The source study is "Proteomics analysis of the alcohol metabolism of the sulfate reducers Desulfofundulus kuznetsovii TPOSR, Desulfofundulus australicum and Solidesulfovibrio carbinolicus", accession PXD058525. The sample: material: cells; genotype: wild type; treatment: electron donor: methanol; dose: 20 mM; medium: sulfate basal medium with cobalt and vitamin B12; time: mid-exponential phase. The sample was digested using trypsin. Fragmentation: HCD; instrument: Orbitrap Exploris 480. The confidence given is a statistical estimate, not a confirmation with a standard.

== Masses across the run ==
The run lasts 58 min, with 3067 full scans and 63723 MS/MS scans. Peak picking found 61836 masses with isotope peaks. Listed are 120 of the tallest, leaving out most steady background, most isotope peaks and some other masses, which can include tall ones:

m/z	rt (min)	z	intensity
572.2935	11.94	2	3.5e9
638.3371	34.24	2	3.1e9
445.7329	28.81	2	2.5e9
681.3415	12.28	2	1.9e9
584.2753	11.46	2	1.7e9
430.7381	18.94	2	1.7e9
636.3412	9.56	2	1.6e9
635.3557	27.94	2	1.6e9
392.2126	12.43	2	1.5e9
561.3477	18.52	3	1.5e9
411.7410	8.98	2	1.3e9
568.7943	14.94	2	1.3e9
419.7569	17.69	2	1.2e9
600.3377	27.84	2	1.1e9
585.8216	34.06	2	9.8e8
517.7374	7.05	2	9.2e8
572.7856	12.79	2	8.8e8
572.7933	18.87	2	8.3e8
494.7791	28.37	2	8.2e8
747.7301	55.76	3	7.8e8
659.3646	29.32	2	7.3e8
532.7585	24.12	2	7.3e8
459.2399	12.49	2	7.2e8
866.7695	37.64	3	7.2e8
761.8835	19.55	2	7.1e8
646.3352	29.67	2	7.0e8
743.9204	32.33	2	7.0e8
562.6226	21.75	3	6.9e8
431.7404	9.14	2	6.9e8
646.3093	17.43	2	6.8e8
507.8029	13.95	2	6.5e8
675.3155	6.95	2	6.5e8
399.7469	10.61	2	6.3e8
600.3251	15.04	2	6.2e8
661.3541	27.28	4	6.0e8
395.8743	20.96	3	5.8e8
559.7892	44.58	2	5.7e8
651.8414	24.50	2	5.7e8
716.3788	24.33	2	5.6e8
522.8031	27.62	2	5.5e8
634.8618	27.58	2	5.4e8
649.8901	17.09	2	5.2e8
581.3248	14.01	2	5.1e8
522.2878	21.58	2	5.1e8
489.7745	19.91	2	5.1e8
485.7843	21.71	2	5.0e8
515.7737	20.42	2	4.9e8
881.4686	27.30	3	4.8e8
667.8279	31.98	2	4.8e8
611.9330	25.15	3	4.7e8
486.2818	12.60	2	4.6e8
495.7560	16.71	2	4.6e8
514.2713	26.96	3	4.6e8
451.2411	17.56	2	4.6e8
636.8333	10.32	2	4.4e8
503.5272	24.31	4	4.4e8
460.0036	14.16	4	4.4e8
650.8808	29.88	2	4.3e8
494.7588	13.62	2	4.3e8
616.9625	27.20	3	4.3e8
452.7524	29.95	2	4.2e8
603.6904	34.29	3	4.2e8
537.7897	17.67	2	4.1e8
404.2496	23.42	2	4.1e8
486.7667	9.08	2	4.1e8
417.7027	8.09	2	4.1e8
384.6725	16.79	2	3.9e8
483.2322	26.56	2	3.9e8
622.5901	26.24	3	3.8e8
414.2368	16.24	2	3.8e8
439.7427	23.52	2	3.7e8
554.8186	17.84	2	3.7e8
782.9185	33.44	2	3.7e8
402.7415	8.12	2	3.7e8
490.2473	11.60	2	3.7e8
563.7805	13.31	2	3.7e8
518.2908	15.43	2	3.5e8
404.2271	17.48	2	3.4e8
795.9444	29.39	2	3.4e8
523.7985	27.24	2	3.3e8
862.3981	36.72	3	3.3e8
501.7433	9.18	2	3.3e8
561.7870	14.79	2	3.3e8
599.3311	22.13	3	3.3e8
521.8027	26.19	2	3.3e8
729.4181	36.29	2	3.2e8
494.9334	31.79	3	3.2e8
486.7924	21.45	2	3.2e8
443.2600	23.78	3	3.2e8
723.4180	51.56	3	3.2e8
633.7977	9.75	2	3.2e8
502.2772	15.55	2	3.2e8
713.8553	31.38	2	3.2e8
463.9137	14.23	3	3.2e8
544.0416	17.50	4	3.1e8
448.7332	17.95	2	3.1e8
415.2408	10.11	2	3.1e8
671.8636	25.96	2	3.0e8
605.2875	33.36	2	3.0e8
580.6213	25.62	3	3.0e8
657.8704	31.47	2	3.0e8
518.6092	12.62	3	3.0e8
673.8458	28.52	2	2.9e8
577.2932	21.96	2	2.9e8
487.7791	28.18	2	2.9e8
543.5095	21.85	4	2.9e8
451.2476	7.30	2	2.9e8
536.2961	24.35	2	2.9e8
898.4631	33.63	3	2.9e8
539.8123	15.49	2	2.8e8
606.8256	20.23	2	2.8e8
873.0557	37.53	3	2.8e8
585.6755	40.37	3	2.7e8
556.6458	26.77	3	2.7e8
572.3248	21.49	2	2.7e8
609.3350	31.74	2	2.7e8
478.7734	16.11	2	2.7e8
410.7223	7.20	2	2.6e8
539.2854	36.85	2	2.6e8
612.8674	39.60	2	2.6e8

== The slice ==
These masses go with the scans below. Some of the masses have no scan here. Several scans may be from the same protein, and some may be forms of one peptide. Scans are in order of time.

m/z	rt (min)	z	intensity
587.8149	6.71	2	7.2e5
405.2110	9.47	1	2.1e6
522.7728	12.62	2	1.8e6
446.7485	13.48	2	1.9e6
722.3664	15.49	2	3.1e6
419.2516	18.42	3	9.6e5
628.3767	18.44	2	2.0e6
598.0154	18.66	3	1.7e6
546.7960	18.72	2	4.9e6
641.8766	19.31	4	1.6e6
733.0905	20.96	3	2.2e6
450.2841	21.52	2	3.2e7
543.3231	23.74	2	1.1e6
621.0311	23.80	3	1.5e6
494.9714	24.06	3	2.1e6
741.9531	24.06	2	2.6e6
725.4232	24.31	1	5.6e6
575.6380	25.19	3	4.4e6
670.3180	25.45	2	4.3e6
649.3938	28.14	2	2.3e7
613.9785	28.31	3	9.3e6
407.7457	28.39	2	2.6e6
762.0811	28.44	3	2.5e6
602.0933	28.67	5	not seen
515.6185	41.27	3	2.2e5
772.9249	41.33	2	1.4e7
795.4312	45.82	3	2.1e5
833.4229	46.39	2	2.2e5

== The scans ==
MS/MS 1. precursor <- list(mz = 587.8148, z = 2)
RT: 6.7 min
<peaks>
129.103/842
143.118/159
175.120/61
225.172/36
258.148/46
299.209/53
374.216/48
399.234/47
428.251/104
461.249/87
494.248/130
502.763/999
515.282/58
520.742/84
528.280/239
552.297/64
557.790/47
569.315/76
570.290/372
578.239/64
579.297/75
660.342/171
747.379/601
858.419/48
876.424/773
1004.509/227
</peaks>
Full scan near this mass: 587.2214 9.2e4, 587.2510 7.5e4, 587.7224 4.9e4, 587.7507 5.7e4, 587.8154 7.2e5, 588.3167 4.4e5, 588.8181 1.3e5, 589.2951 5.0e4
Potential peptides:
  AVKESAQSAGAR 0.99
From: Cell shape-determining protein MreB (mreB, A0A4P6HS81, Solidesulfovibrio carbinolicus)
Fragment matches:
175.120,y1
374.216,y4
461.249,y5
660.342,y7
747.379,y8
876.424,y9
1004.509,y10
502.763,y10^2+
552.297,y11^2+
299.209,b3
428.251,b4
515.282,b5
494.248,y10-NH3^2+
143.118,a2
579.297,precursor-NH3^2+
258.148,int KE

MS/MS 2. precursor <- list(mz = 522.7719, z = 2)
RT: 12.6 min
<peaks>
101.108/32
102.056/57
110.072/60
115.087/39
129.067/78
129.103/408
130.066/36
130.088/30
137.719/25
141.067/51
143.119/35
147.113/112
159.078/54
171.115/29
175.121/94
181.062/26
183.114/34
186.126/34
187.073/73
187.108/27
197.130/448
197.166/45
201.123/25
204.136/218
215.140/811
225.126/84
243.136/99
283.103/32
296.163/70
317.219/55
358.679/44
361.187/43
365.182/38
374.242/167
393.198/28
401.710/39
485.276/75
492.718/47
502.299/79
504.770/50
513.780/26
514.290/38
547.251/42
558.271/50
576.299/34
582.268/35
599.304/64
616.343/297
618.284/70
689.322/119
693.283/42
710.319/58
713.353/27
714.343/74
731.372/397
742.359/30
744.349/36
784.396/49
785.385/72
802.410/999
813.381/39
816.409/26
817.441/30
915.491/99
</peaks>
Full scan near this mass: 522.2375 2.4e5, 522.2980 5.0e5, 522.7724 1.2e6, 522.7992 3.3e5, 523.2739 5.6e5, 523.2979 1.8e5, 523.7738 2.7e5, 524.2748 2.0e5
Potential peptides:
  EIADNQGLGK 0.99
From: NADH-quinone oxidoreductase subunit M (C3Y92_12755, A0A4P6HRW6, Solidesulfovibrio carbinolicus)
Fragment matches:
147.113,y1
204.136,y2
317.219,y3
374.242,y4
502.299,y5
616.343,y6
731.372,y7
802.410,y8
401.710,y8^2+
915.491,y9
243.136,b2
129.103,y1-H2O
130.088,y1-NH3
186.126,y2-H2O
187.108,y2-NH3
485.276,y5-NH3
713.353,y7-H2O
714.343,y7-NH3
784.396,y8-H2O
785.385,y8-NH3
393.198,y8-NH3^2+
225.126,b2-H2O
296.163,b3-H2O
710.319,b7-H2O
102.056,a1
215.140,a2
143.119,int GL-CO
159.078,int AD-CO
171.115,int GL
187.073,int AD
101.108,imm. K
Further peaks fit a co-eluting peptide: KLLAAADADR/2 at m/z 522.30, with y1 175.121, y3 361.187, y5 547.251, y6 618.284, y7 689.322

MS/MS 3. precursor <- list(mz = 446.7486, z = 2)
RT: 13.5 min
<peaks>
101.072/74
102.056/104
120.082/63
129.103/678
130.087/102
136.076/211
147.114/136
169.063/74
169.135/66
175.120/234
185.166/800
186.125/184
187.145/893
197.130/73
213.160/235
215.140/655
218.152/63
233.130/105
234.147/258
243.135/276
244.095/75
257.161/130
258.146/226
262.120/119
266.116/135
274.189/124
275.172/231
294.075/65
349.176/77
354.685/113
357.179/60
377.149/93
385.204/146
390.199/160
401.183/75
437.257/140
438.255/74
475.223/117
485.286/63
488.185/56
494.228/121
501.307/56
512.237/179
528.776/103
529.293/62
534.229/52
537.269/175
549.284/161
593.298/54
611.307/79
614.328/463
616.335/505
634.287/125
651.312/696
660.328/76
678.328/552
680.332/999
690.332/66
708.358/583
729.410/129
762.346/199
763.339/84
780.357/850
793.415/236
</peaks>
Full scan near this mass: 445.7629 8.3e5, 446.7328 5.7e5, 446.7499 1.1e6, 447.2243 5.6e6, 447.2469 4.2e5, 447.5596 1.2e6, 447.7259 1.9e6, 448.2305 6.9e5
Potential peptides:
  VLSVM(+15.99)EAK 0.95
From: NADH-quinone oxidoreductase subunit M (C3Y92_12755, A0A4P6HRW6, Solidesulfovibrio carbinolicus)
Fragment matches:
147.114,y1
218.152,y2
494.228,y4
593.298,y5
680.332,y6
793.415,y7
213.160,b2
129.103,y1-H2O
130.087,y1-NH3
616.335,y6-CH4SO
185.166,a2
102.056,imm. E

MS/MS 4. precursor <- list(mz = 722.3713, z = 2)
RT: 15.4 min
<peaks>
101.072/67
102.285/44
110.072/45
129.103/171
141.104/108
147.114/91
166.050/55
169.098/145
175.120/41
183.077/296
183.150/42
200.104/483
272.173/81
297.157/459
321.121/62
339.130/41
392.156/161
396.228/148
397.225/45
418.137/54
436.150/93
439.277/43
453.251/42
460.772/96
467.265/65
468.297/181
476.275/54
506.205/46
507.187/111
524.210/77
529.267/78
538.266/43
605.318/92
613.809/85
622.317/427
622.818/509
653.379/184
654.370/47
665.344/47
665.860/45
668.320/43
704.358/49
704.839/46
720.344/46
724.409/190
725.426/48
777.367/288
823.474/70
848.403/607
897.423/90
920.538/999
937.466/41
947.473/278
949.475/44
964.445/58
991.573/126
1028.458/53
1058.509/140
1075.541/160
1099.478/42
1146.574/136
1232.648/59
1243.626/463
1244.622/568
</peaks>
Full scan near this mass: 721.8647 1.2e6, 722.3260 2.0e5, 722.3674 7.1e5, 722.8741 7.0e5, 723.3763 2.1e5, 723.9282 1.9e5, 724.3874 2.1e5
Potential peptides:
  AQPAQVAGDESLEK via the M+1 peak 0.90
From: Colicin transporter (C3Y92_00180, A0A4V0YQB7, Solidesulfovibrio carbinolicus)
Fragment matches:
147.114,y1
476.275,y4
605.318,y5
720.344,y6
777.367,y7
848.403,y8
947.473,y9
1075.541,y10
538.266,y10^2+
1146.574,y11
1243.626,y12
622.317,y12^2+
200.104,b2
297.157,b3
129.103,y1-H2O
1058.509,y10-NH3
529.267,y10-H2O^2+
613.809,y12-NH3^2+
183.077,b2-NH3
141.104,int PA-CO
169.098,int PA
396.228,int PAQV
467.265,int PAQVA
101.072,imm. Q
622.818,y12^2+ M+1
1244.622,y12 M+1

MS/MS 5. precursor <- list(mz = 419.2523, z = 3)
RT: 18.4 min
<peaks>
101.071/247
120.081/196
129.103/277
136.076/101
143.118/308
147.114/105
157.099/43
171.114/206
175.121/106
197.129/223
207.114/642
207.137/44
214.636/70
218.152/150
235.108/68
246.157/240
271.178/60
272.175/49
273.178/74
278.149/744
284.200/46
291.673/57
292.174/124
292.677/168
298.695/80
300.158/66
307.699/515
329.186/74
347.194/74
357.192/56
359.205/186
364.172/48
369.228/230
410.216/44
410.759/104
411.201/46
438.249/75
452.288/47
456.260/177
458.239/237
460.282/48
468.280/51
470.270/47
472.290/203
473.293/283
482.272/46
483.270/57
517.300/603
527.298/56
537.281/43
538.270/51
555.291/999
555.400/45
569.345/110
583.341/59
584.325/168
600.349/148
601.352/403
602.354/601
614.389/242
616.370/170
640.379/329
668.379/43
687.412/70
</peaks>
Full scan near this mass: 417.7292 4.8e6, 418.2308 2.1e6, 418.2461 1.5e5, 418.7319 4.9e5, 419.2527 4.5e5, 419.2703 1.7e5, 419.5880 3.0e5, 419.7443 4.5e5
Potential peptides:
  GGNKVLAVGLEAK 0.99
From: Cell shape-determining protein MreB (mreB, A0A4P6HS81, Solidesulfovibrio carbinolicus)
Fragment matches:
147.114,y1
218.152,y2
347.194,y3
460.282,y4
517.300,y5
616.370,y6
687.412,y7
357.192,b4
456.260,b5
569.345,b6
640.379,b7
129.103,y1-H2O
329.186,y3-H2O
438.249,b5-H2O
Further peaks fit a co-eluting peptide: GLIPPDAR/2 at m/z 419.74, with b2 171.114, y1 175.121, y2 246.157, b3 284.200, y4 458.239, y5 555.291, y6 668.379

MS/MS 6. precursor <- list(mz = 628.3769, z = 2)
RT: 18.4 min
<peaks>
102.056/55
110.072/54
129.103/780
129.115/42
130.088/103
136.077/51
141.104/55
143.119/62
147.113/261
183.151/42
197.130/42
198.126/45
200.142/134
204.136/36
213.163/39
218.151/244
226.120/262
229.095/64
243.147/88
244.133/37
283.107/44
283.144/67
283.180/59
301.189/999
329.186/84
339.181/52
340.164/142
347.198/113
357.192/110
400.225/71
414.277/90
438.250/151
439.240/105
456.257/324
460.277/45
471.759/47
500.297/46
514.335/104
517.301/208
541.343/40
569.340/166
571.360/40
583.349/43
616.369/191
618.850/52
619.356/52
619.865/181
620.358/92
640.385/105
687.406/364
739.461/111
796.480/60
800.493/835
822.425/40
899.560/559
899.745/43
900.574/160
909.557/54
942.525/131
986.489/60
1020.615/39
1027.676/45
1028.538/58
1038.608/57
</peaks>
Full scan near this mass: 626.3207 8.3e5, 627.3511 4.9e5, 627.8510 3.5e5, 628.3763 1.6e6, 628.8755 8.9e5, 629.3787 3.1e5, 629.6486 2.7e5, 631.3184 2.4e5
The same neutral mass as scan 5, at another charge and at about the same time. The peaks in common include that scan's b7, y1, y2, y3, y4, y5, y6 and y7.
Potential peptides:
  GGNKVLAVGLEAK 0.99
From: Cell shape-determining protein MreB (mreB, A0A4P6HS81, Solidesulfovibrio carbinolicus)
Fragment matches:
147.113,y1
218.151,y2
347.198,y3
460.277,y4
517.301,y5
616.369,y6
687.406,y7
800.493,y8
899.560,y9
1027.676,y10
514.335,y10^2+
571.360,y11^2+
229.095,b3
357.192,b4
456.257,b5
569.340,b6
640.385,b7
739.461,b8
796.480,b9
909.557,b10
1038.608,b11
129.103,y1-H2O
130.088,y1-NH3
200.142,y2-H2O
329.186,y3-H2O
339.181,b4-H2O
340.164,b4-NH3
438.250,b5-H2O
439.240,b5-NH3
619.356,precursor-H2O^2+
619.865,precursor-NH3^2+
213.163,int VL
243.147,int NK
102.056,imm. E

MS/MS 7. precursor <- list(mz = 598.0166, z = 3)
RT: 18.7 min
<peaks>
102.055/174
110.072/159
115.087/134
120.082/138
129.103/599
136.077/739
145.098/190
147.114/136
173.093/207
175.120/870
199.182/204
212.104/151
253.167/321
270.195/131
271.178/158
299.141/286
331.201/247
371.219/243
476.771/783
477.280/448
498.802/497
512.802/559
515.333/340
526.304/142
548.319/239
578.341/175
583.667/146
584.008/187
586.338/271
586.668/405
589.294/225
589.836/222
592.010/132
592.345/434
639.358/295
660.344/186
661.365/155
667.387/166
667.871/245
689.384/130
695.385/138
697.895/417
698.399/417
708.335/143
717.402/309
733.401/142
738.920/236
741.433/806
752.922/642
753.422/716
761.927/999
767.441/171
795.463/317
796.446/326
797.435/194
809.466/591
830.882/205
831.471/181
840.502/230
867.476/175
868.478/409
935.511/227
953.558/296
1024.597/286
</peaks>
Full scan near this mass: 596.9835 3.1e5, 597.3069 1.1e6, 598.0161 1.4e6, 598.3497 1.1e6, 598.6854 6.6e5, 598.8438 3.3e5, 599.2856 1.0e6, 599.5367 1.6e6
Potential peptides:
  LRGAPTAERVPEGVALR 0.99
From: Colicin transporter (C3Y92_00180, A0A4V0YQB7, Solidesulfovibrio carbinolicus)
Fragment matches:
175.120,y1
515.333,y5
741.433,y7
371.219,y7^2+
840.502,y8
498.802,y9^2+
697.895,y13^2+
761.927,y15^2+
270.195,b2
667.387,b7
796.446,b8
476.771,b9^2+
526.304,b10^2+
639.358,b12^2+
667.871,b13^2+
717.402,b14^2+
752.922,b15^2+
809.466,b16^2+
271.178,y2-NH3
589.836,y11-H2O^2+
689.384,y13-NH3^2+
753.422,y15-NH3^2+
831.471,y16-NH3^2+
253.167,b2-NH3
578.341,b6-H2O
935.511,b9-NH3
592.010,precursor-H2O^3+
592.345,precursor-NH3^3+
145.098,int TA-CO
173.093,int TA
102.055,imm. E
698.399,y13^2+ M+1

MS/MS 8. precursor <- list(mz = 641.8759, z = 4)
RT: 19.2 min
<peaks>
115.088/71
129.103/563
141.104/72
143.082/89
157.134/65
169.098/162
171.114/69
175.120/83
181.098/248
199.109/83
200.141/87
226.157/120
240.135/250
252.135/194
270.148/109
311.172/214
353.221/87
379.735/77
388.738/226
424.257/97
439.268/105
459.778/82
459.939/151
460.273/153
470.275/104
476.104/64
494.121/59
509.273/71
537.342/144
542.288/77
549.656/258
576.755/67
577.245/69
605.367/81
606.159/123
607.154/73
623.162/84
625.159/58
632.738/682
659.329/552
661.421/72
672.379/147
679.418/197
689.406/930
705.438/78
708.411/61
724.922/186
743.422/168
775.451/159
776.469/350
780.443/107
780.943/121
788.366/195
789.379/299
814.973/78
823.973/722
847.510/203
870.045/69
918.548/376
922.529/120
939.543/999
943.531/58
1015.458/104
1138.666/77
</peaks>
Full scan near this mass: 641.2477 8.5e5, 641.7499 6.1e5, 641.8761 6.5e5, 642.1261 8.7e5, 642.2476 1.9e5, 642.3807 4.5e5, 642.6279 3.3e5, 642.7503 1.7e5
Potential peptides:
  AAPKPITPAAPTAPAAAKPVAGGGNVIR 0.99
From: Colicin transporter (C3Y92_00180, A0A4V0YQB7, Solidesulfovibrio carbinolicus)
Fragment matches:
175.120,y1
672.379,y7
743.422,y8
939.543,y10
470.275,y10^2+
1138.666,y12
605.367,y13^2+
689.406,y15^2+
459.939,y15^3+
724.922,y16^2+
775.451,y17^2+
823.973,y18^2+
549.656,y18^3+
943.531,y21^2+
143.082,b2
240.135,b3
679.418,b7
776.469,b8
388.738,b8^2+
847.510,b9
424.257,b9^2+
918.548,b10
459.778,b10^2+
814.973,y18-H2O^2+
379.735,b8-H2O^2+
115.088,a2
141.104,int AP-CO
169.098,int AP
171.114,int VA
181.098,int TP-H2O
199.109,int TP
200.141,int AK
226.157,int PK
252.135,int TPA-H2O
270.148,int TPA
311.172,int APAA
439.268,int PAAAK
509.273,int PAAPTA
537.342,int PKPIT
460.273,y15^3+ M+1

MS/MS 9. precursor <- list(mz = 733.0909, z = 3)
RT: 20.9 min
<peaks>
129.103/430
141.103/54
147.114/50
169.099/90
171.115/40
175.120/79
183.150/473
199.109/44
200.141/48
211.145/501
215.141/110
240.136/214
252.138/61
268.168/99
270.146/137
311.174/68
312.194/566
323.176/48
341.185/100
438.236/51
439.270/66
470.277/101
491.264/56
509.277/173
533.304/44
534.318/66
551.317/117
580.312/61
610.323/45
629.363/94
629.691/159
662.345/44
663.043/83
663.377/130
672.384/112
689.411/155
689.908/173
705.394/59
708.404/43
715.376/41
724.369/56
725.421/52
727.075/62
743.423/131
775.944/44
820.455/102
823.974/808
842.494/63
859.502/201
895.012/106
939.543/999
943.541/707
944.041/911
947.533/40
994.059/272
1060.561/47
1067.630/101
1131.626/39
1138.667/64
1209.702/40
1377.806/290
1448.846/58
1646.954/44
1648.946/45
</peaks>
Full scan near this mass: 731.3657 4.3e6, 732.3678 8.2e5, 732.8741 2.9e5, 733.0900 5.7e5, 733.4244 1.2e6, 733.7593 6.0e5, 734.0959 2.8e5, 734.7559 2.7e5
Against scan 8, this peptide measures about 367.22 Da lighter. Recurring here: scan 8's y7, y8, y10, y10^2+, y12, y15^2+, y18^2+ and y21^2+. Shifted by that mass: scan 8's b7 to 312.194 (b3 here), b10 to 551.317 (b6 here).
Potential peptides:
  PITPAAPTAPAAAKPVAGGGNVIR 0.99
From: Colicin transporter (C3Y92_00180, A0A4V0YQB7, Solidesulfovibrio carbinolicus)
Fragment matches:
175.120,y1
672.384,y7
743.423,y8
842.494,y9
939.543,y10
470.277,y10^2+
1067.630,y11
534.318,y11^2+
1138.667,y12
1209.702,y13
1377.806,y15
689.411,y15^2+
1448.846,y16
1646.954,y18
823.974,y18^2+
859.502,y19^2+
895.012,y20^2+
943.541,y21^2+
629.363,y21^3+
994.059,y22^2+
663.043,y22^3+
211.145,b2
312.194,b3
551.317,b6
820.455,b9
533.304,b6-H2O
183.150,a2
727.075,precursor-H2O^3+
141.103,int PA-CO
169.099,int PA
171.115,int VA
199.109,int TP
200.141,int AK
215.141,int IT
240.136,int PAA
252.138,int TPA-H2O
268.168,int PVA
270.146,int TPA
311.174,int APAA
341.185,int TPAA
438.236,int PAAPT
439.270,int PAAAK
509.277,int PAAPTA
663.377,y22^3+ M+1
689.908,y15^2+ M+1
944.041,y21^2+ M+1

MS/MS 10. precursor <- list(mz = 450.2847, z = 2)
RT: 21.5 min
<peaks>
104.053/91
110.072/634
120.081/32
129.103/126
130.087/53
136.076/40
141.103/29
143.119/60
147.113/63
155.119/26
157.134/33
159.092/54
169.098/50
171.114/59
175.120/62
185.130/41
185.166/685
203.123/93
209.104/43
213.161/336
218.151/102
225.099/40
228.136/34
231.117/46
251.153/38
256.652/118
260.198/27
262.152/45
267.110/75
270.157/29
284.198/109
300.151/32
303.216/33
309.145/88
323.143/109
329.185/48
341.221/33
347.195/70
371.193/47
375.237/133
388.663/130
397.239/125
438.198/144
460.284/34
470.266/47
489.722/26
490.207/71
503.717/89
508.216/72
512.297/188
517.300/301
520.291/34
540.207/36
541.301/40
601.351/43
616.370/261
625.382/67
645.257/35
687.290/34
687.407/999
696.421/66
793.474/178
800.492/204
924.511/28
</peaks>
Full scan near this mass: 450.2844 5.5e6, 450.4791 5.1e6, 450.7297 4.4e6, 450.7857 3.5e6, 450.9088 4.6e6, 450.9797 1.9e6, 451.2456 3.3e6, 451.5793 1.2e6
Compared with scan 5, this peptide measures about 356.18 Da lighter. Recurring here: scan 5's y1, y2, y3, y5, y6 and y7. Shifted by that mass: scan 5's b6 to 213.161 (b2 here), b7 to 284.198 (b3 here).
Potential peptides:
  VLAVGLEAK 0.99
From: Cell shape-determining protein MreB (mreB, A0A4P6HS81, Solidesulfovibrio carbinolicus)
Fragment matches:
147.113,y1
218.151,y2
347.195,y3
517.300,y5
616.370,y6
687.407,y7
800.492,y8
213.161,b2
284.198,b3
129.103,y1-H2O
130.087,y1-NH3
329.185,y3-H2O
185.166,a2
143.119,int AV-CO
157.134,int LA-CO
171.114,int AV
185.130,int LA
228.136,int AVG
341.221,int LAVG
371.193,int GLEA
Further peaks fit a co-eluting peptide: HEGPSHMVMPAIHLSR/4 at m/z 450.48, with y1 175.120, y2 262.152, b2 267.110, y3 375.237, b5 508.216, y4 512.297, y5 625.382, y6 696.421, y7 793.474, y8 924.511

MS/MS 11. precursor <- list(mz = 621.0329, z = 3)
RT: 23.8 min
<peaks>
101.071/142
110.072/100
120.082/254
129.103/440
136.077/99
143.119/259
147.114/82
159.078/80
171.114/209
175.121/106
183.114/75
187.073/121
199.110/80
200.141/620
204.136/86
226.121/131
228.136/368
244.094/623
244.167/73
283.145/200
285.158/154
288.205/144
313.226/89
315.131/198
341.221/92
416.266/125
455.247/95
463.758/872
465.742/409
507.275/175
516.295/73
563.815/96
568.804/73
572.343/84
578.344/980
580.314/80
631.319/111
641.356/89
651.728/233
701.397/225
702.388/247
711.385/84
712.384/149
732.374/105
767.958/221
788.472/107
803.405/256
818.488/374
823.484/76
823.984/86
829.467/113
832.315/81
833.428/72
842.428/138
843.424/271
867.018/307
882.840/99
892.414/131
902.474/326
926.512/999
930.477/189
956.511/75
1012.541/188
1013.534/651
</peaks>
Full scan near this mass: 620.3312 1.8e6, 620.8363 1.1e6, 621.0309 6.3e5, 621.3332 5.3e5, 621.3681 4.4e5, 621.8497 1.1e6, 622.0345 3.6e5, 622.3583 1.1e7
Potential peptides:
  GAPTAERVPEGVALRIPK 0.90
From: Colicin transporter (C3Y92_00180, A0A4V0YQB7, Solidesulfovibrio carbinolicus)
Fragment matches:
147.114,y1
244.167,y2
767.958,y14^2+
818.488,y15^2+
867.018,y16^2+
578.344,y16^3+
226.121,b3
129.103,y1-H2O
101.071,a2

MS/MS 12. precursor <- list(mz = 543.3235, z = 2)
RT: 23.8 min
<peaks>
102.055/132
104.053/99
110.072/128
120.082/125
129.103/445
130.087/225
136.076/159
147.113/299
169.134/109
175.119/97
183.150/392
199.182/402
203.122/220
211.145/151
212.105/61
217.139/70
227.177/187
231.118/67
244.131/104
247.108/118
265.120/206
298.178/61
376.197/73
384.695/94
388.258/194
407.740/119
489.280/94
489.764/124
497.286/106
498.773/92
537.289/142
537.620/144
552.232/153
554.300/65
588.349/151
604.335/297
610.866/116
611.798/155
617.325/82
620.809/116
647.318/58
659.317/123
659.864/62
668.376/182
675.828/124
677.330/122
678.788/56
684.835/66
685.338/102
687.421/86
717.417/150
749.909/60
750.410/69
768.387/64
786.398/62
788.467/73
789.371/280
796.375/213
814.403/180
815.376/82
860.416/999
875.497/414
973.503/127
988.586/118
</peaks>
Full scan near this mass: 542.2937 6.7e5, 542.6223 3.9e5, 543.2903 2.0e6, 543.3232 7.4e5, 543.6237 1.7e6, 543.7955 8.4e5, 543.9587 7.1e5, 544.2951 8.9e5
Potential peptides:
  PLSTVVLGSGR 0.99
From: Cell shape-determining protein MreB (mreB, A0A4P6HS81, Solidesulfovibrio carbinolicus)
Fragment matches:
175.119,y1
376.197,y4
489.280,y5
588.349,y6
687.421,y7
788.467,y8
875.497,y9
988.586,y10
211.145,b2
298.178,b3
183.150,a2

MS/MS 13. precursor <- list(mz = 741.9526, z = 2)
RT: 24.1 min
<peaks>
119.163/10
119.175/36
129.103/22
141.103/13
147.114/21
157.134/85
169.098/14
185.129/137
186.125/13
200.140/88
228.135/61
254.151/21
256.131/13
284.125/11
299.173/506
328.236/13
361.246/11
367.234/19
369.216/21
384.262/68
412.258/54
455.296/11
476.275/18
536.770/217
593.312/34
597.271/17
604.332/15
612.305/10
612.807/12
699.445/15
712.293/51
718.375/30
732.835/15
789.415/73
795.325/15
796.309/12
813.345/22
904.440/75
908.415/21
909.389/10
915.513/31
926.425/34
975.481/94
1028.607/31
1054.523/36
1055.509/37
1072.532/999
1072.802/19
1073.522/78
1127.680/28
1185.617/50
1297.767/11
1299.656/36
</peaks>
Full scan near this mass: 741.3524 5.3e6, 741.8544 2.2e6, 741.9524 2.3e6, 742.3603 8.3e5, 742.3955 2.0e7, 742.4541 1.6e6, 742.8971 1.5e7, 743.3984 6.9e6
Potential peptides:
  GKGIVLSEPSVVAVK 0.90
From: Cell shape-determining protein MreB (mreB, A0A4P6HS81, Solidesulfovibrio carbinolicus)
Fragment matches:
147.114,y1
699.445,y7
915.513,y9
1028.607,y10
1127.680,y11
1297.767,y13
186.125,b2
455.296,b5
129.103,y1-H2O
169.098,b2-NH3
Further peaks fit a co-eluting peptide: ALNLPADANQDTIK/2 at m/z 742.40, with b2 185.129, b3 299.173, y3 361.246, b4 412.258, y4 476.275, y5 604.332, y6 718.375, y7 789.415, y8 904.440, y9 975.481, y10 1072.532, y11 1185.617, y12 1299.656

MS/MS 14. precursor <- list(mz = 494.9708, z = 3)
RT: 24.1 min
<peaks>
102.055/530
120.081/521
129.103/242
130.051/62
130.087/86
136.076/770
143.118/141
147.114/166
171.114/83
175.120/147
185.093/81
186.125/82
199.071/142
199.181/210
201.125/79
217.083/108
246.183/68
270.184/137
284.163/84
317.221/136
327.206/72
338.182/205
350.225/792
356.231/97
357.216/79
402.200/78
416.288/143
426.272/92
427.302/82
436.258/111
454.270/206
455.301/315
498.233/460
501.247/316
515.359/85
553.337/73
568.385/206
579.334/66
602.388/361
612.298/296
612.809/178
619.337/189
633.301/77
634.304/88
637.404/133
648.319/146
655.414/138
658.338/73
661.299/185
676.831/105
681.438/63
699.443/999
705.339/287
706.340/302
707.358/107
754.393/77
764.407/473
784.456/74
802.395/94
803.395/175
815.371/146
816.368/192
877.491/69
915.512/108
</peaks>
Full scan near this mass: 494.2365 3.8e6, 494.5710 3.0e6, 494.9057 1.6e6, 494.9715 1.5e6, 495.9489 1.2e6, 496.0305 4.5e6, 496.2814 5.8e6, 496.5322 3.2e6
The same neutral mass as scan 13, in a different charge state and at about the same time. The peaks in common include that scan's b2, b5, y1, y7 and y9.
Potential peptides:
  GKGIVLSEPSVVAVK 0.99
From: Cell shape-determining protein MreB (mreB, A0A4P6HS81, Solidesulfovibrio carbinolicus)
Fragment matches:
147.114,y1
246.183,y2
317.221,y3
416.288,y4
515.359,y5
602.388,y6
699.443,y7
350.225,y7^2+
915.512,y9
186.125,b2
356.231,b4
455.301,b5
568.385,b6
655.414,b7
784.456,b8
129.103,y1-H2O
130.087,y1-NH3
681.438,y7-H2O
637.404,b7-H2O
427.302,a5
270.184,int GIV
284.163,int PSV
357.216,int SVVA
454.270,int PSVVA
553.337,int PSVVAV
102.055,imm. E
Further peaks fit a co-eluting peptide: EETRYPGFYYR/3 at m/z 494.24, with y1 175.120, y2 338.182, y3 501.247, y4 648.319, y5 705.339, y6 802.395

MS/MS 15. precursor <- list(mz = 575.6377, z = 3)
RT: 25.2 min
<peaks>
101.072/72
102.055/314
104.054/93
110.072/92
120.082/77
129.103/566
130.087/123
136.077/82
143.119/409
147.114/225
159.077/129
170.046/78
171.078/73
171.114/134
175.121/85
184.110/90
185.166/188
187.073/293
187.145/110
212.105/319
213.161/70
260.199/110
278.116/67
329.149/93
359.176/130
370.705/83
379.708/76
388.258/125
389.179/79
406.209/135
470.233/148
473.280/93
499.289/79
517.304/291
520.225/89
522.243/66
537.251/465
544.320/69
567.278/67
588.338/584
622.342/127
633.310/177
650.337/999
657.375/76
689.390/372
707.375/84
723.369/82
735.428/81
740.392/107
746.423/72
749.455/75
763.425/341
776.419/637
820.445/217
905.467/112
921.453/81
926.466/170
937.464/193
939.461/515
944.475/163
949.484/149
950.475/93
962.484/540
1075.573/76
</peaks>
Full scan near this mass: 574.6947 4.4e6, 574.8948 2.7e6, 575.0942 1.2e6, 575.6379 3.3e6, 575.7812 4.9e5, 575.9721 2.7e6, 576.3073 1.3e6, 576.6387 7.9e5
Potential peptides:
  KYNMLIGESTAEQIK 0.99
From: Cell shape-determining protein MreB (mreB, A0A4P6HS81, Solidesulfovibrio carbinolicus)
Fragment matches:
147.114,y1
260.199,y2
388.258,y3
517.304,y4
588.338,y5
689.390,y6
776.419,y7
905.467,y8
962.484,y9
1075.573,y10
406.209,b3
537.251,b4
650.337,b5
763.425,b6
820.445,b7
949.484,b8
129.103,y1-H2O
130.087,y1-NH3
499.289,y4-H2O
379.708,y7-H2O^2+
944.475,y9-H2O
389.179,b3-NH3
520.225,b4-NH3
633.310,b5-NH3
622.342,a5
735.428,a6
143.119,int IG-CO
159.077,int GE-CO
171.114,int IG
187.073,int GE
278.116,int YN
329.149,int AEQ
359.176,int NML
522.243,int YNML
101.072,imm. Q
102.055,imm. E
104.054,imm. M
136.077,imm. Y

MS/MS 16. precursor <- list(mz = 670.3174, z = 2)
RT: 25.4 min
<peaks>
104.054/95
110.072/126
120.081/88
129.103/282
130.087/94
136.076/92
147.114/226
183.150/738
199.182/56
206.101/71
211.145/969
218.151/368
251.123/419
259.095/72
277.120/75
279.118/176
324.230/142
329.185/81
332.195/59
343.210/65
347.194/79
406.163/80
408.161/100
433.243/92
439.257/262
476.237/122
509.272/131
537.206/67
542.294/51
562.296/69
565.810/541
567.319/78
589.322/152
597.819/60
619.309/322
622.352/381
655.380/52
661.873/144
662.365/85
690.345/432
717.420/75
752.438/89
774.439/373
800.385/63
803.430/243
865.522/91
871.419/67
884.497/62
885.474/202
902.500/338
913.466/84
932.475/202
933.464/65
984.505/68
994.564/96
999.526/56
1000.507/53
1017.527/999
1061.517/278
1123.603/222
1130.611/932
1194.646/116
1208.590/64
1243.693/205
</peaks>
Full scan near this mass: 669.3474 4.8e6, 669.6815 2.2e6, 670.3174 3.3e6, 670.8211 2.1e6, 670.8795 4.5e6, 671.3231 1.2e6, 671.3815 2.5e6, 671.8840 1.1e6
Potential peptides:
  MFEELAGETGGAK 0.99
From: Colicin transporter (C3Y92_00180, A0A4V0YQB7, Solidesulfovibrio carbinolicus)
Fragment matches:
147.114,y1
218.151,y2
332.195,y4
433.243,y5
619.309,y7
690.345,y8
803.430,y9
932.475,y10
1061.517,y11
1208.590,y12
279.118,b2
408.161,b3
537.206,b4
129.103,y1-H2O
130.087,y1-NH3
251.123,a2
406.163,int FEE
104.054,imm. M
120.081,imm. F

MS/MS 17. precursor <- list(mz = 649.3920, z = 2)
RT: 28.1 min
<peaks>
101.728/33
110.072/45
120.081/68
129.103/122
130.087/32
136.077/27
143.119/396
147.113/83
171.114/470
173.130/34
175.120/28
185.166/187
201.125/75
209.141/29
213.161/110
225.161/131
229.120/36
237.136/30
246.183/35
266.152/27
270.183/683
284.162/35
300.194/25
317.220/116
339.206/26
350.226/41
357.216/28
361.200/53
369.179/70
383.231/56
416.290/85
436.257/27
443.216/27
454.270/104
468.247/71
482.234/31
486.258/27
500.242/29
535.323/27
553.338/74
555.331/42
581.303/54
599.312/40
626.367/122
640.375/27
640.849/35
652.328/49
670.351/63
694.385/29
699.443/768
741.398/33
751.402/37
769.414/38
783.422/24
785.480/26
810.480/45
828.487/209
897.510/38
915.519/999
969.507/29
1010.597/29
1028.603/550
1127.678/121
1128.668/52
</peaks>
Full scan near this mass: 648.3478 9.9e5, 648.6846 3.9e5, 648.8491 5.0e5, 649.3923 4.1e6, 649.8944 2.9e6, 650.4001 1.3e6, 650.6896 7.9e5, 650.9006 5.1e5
Compared with scan 14, the neutral mass is about 185.12 Da lighter. Recurring here: scan 14's y1, y2, y3, y4, y7, y7^2+ and y9. Moved by the same mass: scan 14's b4 to 171.114 (b2 here), b5 to 270.183 (b3 here).
Potential peptides:
  GIVLSEPSVVAVK 0.99
From: Cell shape-determining protein MreB (mreB, A0A4P6HS81, Solidesulfovibrio carbinolicus)
Fragment matches:
147.113,y1
246.183,y2
317.220,y3
416.290,y4
699.443,y7
350.226,y7^2+
828.487,y8
915.519,y9
1028.603,y10
1127.678,y11
171.114,b2
270.183,b3
783.422,b8
129.103,y1-H2O
130.087,y1-NH3
300.194,y3-NH3
810.480,y8-H2O
897.510,y9-H2O
1010.597,y10-H2O
555.331,y11-H2O^2+
143.119,a2
173.130,int LS-CO
185.166,int IV-CO
201.125,int LS
213.161,int IV
266.152,int PSV-H2O
284.162,int PSV
357.216,int SVVA
383.231,int PSVV
454.270,int PSVVA
553.338,int PSVVAV

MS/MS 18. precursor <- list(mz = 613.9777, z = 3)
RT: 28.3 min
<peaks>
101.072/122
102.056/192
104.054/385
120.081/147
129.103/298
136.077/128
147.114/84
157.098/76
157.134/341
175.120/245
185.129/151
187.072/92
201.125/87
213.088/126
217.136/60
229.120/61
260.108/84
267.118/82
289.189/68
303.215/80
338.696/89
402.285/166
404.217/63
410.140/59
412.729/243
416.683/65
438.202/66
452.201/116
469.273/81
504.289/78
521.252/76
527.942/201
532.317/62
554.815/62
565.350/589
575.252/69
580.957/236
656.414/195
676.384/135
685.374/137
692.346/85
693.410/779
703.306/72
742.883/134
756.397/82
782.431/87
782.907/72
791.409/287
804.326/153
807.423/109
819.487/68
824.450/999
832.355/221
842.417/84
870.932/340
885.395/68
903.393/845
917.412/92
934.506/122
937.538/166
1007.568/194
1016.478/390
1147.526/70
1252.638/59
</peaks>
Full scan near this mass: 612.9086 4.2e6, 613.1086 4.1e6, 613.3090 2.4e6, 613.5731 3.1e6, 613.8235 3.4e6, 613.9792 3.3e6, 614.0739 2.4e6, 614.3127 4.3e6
Potential peptides:
  VGGDKMDEAIMQYVKR 0.99
From: Cell shape-determining protein MreB (mreB, A0A4P6HS81, Solidesulfovibrio carbinolicus)
Fragment matches:
175.120,y1
303.215,y2
402.285,y3
565.350,y4
693.410,y5
824.450,y6
412.729,y6^2+
937.538,y7
469.273,y7^2+
1252.638,y10
692.346,y11^2+
756.397,y12^2+
842.417,y14^2+
870.932,y15^2+
580.957,y15^3+
157.098,b2
703.306,b7
832.355,b8
416.683,b8^2+
903.393,b9
452.201,b9^2+
1016.478,b10
1147.526,b11
676.384,y5-NH3
338.696,y5-NH3^2+
807.423,y6-NH3
404.217,y6-NH3^2+
129.103,a2
157.134,int AI-CO
185.129,int AI
260.108,int MQ
101.072,imm. Q
102.056,imm. E
104.054,imm. M
136.077,imm. Y

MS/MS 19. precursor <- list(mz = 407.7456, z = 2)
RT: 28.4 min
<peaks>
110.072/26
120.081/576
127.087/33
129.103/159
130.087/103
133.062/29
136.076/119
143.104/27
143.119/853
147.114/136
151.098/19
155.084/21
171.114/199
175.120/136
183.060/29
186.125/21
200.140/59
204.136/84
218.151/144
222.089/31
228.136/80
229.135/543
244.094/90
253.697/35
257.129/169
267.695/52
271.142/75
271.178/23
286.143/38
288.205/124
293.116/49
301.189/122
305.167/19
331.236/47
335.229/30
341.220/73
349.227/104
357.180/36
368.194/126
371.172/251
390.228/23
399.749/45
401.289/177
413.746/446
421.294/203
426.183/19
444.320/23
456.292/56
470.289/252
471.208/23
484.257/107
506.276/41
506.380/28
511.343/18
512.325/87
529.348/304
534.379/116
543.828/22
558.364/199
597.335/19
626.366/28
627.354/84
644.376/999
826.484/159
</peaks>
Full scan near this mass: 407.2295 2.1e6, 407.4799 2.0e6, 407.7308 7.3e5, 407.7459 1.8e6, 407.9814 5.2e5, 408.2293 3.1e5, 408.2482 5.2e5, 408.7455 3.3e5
Potential peptides:
  GLDQLLR 0.80
  another sequence or form 0.20
From: Cell shape-determining protein MreB (mreB, A0A4P6HS81, Solidesulfovibrio carbinolicus), if the peptide is right
Fragment matches:
175.120,y1
288.205,y2
401.289,y3
529.348,y4
644.376,y5
171.114,b2
286.143,b3
271.178,y2-NH3
512.325,y4-NH3
626.366,y5-H2O
627.354,y5-NH3
143.119,a2
357.180,int LDQ

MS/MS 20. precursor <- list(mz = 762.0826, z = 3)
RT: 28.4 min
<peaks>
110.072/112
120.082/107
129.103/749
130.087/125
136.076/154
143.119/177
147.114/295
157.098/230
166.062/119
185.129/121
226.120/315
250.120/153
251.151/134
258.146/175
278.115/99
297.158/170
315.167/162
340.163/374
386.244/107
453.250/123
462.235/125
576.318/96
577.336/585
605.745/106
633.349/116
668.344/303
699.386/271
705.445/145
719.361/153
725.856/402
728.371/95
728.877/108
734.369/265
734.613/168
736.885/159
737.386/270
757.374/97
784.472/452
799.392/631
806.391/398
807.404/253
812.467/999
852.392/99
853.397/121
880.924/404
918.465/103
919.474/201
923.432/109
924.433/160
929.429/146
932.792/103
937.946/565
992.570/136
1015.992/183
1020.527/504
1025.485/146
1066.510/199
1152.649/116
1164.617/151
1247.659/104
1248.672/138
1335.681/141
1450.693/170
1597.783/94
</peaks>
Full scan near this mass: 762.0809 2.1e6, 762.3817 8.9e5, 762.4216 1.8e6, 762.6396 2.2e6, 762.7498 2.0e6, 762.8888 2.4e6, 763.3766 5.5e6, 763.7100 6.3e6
Potential peptides:
  GRDLVTGIPQNITISSEEVQK 0.90
From: Cell shape-determining protein MreB (mreB, A0A4P6HS81, Solidesulfovibrio carbinolicus)
Fragment matches:
147.114,y1
719.361,y6
806.391,y7
919.474,y8
1020.527,y9
1247.659,y11
736.885,y13^2+
699.386,b7
812.467,b8
576.318,b11^2+
129.103,y1-H2O
130.087,y1-NH3
258.146,y2-NH3
728.371,y13-NH3^2+
784.472,a8
340.163,int PQN
453.250,int IPQN
728.877,y13-NH3^2+ M+1
737.386,y13^2+ M+1
1248.672,y11 M+1

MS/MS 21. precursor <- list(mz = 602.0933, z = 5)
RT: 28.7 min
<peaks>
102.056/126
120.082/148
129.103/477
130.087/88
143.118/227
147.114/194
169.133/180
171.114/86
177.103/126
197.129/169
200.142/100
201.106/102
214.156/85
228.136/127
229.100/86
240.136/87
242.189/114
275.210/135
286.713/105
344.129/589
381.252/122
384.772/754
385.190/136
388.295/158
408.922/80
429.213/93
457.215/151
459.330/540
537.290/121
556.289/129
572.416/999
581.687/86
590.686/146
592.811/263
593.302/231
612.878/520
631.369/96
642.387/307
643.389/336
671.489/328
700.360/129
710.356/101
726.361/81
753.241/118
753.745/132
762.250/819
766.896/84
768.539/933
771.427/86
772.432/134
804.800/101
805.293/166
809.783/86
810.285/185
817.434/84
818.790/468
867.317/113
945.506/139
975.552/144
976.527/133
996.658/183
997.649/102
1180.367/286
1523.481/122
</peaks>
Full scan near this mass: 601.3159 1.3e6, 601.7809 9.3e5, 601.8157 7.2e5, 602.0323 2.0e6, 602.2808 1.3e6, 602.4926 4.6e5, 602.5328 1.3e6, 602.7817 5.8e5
Potential peptides: no reliable match

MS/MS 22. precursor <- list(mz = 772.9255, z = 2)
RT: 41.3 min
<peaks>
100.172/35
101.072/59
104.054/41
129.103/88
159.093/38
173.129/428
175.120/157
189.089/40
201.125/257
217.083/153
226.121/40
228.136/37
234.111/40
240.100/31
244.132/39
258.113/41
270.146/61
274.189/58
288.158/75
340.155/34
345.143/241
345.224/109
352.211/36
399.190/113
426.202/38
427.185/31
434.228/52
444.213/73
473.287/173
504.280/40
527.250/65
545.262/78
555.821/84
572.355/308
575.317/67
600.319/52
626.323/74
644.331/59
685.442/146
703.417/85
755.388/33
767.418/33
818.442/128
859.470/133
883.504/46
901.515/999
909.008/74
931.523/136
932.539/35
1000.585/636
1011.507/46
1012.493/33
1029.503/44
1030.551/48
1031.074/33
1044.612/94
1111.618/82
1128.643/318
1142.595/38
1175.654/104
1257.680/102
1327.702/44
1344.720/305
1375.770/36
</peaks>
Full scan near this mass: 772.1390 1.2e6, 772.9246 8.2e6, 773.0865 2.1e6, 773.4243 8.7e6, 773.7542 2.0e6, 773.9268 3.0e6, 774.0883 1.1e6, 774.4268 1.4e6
Potential peptides:
  SISEQVESIVQAVR 0.99
From: Cell shape-determining protein MreB (mreB, A0A4P6HS81, Solidesulfovibrio carbinolicus)
Fragment matches:
175.120,y1
274.189,y2
345.224,y3
473.287,y4
572.355,y5
685.442,y6
901.515,y8
1000.585,y9
1128.643,y10
1257.680,y11
1344.720,y12
201.125,b2
288.158,b3
545.262,b5
644.331,b6
883.504,y8-H2O
1111.618,y10-NH3
555.821,y10-H2O^2+
1327.702,y12-NH3
270.146,b3-H2O
399.190,b4-H2O
527.250,b5-H2O
626.323,b6-H2O
173.129,a2
189.089,int SE-CO
217.083,int SE
228.136,int QV
240.100,int EQ-H2O
258.113,int EQ
345.143,int SEQ
444.213,int SEQV
101.072,imm. Q
Further peaks fit a co-eluting peptide: WADKVGGDISIMLLDKASLER/3 at m/z 773.08, with y4 504.280, y5 575.317, b5 600.319, y6 703.417, y7 818.442, y8 931.523, b10 1029.503, y9 1044.612, b11 1142.595, y10 1175.654, y12 1375.770

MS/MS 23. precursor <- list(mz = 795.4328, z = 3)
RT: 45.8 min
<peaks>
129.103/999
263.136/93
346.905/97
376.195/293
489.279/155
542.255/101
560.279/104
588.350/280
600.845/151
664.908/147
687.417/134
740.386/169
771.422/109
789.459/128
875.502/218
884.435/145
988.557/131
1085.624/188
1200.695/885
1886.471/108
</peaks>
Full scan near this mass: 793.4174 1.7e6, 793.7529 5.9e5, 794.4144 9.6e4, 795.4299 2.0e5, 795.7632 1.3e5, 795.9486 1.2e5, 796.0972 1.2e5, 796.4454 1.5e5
Compared with scan 12, this peptide measures about 1298.64 Da heavier. The peaks in common include scan 12's y4, y5, y6, y7 and y9.
Potential peptides:
  EETSLPITVVDDPLSTVVLGSGR 0.90
From: Cell shape-determining protein MreB (mreB, A0A4P6HS81, Solidesulfovibrio carbinolicus)
Fragment matches:
376.195,y4
489.279,y5
588.350,y6
687.417,y7
875.502,y9
1085.624,y11
542.255,b5-H2O

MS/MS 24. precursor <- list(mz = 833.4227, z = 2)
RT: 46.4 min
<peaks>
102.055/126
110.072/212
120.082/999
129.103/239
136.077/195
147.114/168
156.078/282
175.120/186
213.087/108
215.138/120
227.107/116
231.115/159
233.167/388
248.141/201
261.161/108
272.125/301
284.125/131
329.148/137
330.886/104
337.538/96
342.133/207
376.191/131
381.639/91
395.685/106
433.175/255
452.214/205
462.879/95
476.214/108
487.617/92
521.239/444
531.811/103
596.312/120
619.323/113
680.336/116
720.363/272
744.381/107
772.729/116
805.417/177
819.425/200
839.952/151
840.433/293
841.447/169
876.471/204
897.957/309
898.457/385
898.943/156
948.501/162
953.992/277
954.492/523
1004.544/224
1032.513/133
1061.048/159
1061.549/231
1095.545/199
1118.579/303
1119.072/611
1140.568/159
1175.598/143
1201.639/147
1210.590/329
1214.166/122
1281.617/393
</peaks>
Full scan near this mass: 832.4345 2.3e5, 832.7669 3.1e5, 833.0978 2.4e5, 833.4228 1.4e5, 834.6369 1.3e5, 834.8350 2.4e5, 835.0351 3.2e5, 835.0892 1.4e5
Potential peptides:
  DGVIADFEVTEAMLR 0.90
From: Cell shape-determining protein MreB (mreB, A0A4P6HS81, Solidesulfovibrio carbinolicus)
Fragment matches:
175.120,y1
619.323,y5
720.363,y6
819.425,y7
948.501,y8
1095.545,y9
1210.590,y10
1281.617,y11
272.125,b3
433.175,int TEAM
102.055,imm. E
120.082,imm. F

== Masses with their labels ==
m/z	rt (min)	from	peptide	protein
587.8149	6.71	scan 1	AVKESAQSAGAR	mreB
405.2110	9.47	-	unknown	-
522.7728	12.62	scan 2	EIADNQGLGK	NADH-quinone oxidoreductase subunit M (A0A4P6HRW6)
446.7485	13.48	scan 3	VLSVM(+15.99)EAK	NADH-quinone oxidoreductase subunit M (A0A4P6HRW6)
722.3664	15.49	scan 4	AQPAQVAGDESLEK via the M+1 peak	Colicin transporter (A0A4V0YQB7)
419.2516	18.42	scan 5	GGNKVLAVGLEAK	mreB
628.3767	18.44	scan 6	GGNKVLAVGLEAK	mreB
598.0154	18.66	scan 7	LRGAPTAERVPEGVALR	Colicin transporter (A0A4V0YQB7)
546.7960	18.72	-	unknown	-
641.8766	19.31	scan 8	AAPKPITPAAPTAPAAAKPVAGGGNVIR	Colicin transporter (A0A4V0YQB7)
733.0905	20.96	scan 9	PITPAAPTAPAAAKPVAGGGNVIR	Colicin transporter (A0A4V0YQB7)
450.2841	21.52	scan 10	VLAVGLEAK	mreB
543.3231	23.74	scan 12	PLSTVVLGSGR	mreB
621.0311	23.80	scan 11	GAPTAERVPEGVALRIPK	Colicin transporter (A0A4V0YQB7)
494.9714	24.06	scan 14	GKGIVLSEPSVVAVK	mreB
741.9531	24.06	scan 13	GKGIVLSEPSVVAVK	mreB
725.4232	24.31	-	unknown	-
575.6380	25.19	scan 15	KYNMLIGESTAEQIK	mreB
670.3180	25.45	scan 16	MFEELAGETGGAK	Colicin transporter (A0A4V0YQB7)
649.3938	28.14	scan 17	GIVLSEPSVVAVK	mreB
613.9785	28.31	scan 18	VGGDKMDEAIMQYVKR	mreB
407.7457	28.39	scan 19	GLDQLLR (uncertain)	mreB, if the peptide is right
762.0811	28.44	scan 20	GRDLVTGIPQNITISSEEVQK	mreB
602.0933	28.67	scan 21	unknown	-
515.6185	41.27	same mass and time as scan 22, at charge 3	SISEQVESIVQAVR	mreB
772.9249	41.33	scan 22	SISEQVESIVQAVR	mreB
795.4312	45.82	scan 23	EETSLPITVVDDPLSTVVLGSGR	mreB
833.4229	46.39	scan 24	DGVIADFEVTEAMLR	mreB

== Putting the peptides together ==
- Scans 1, 5, 6, 10, 12, 13, 14, 15, 17, 18, 20, 22, 23 and 24: 12 peptides of Cell shape-determining protein MreB (mreB, A0A4P6HS81, Solidesulfovibrio carbinolicus). These scans cover residues 31-45, 50-62, 80-94, 126-137, 190-220, 239-273 and 310-332 of its 346 residues. Scan 19 may belong here too.
- Scans 2 and 3: 2 peptides of NADH-quinone oxidoreductase subunit M (C3Y92_12755, A0A4P6HRW6, Solidesulfovibrio carbinolicus). These scans cover residues 357-366 and 481-488 of its 524 residues.
- Scans 4, 7, 8, 9, 11 and 16: 6 peptides of Colicin transporter (C3Y92_00180, A0A4V0YQB7, Solidesulfovibrio carbinolicus). These scans cover residues 112-138, 238-265 and 348-367 of its 367 residues.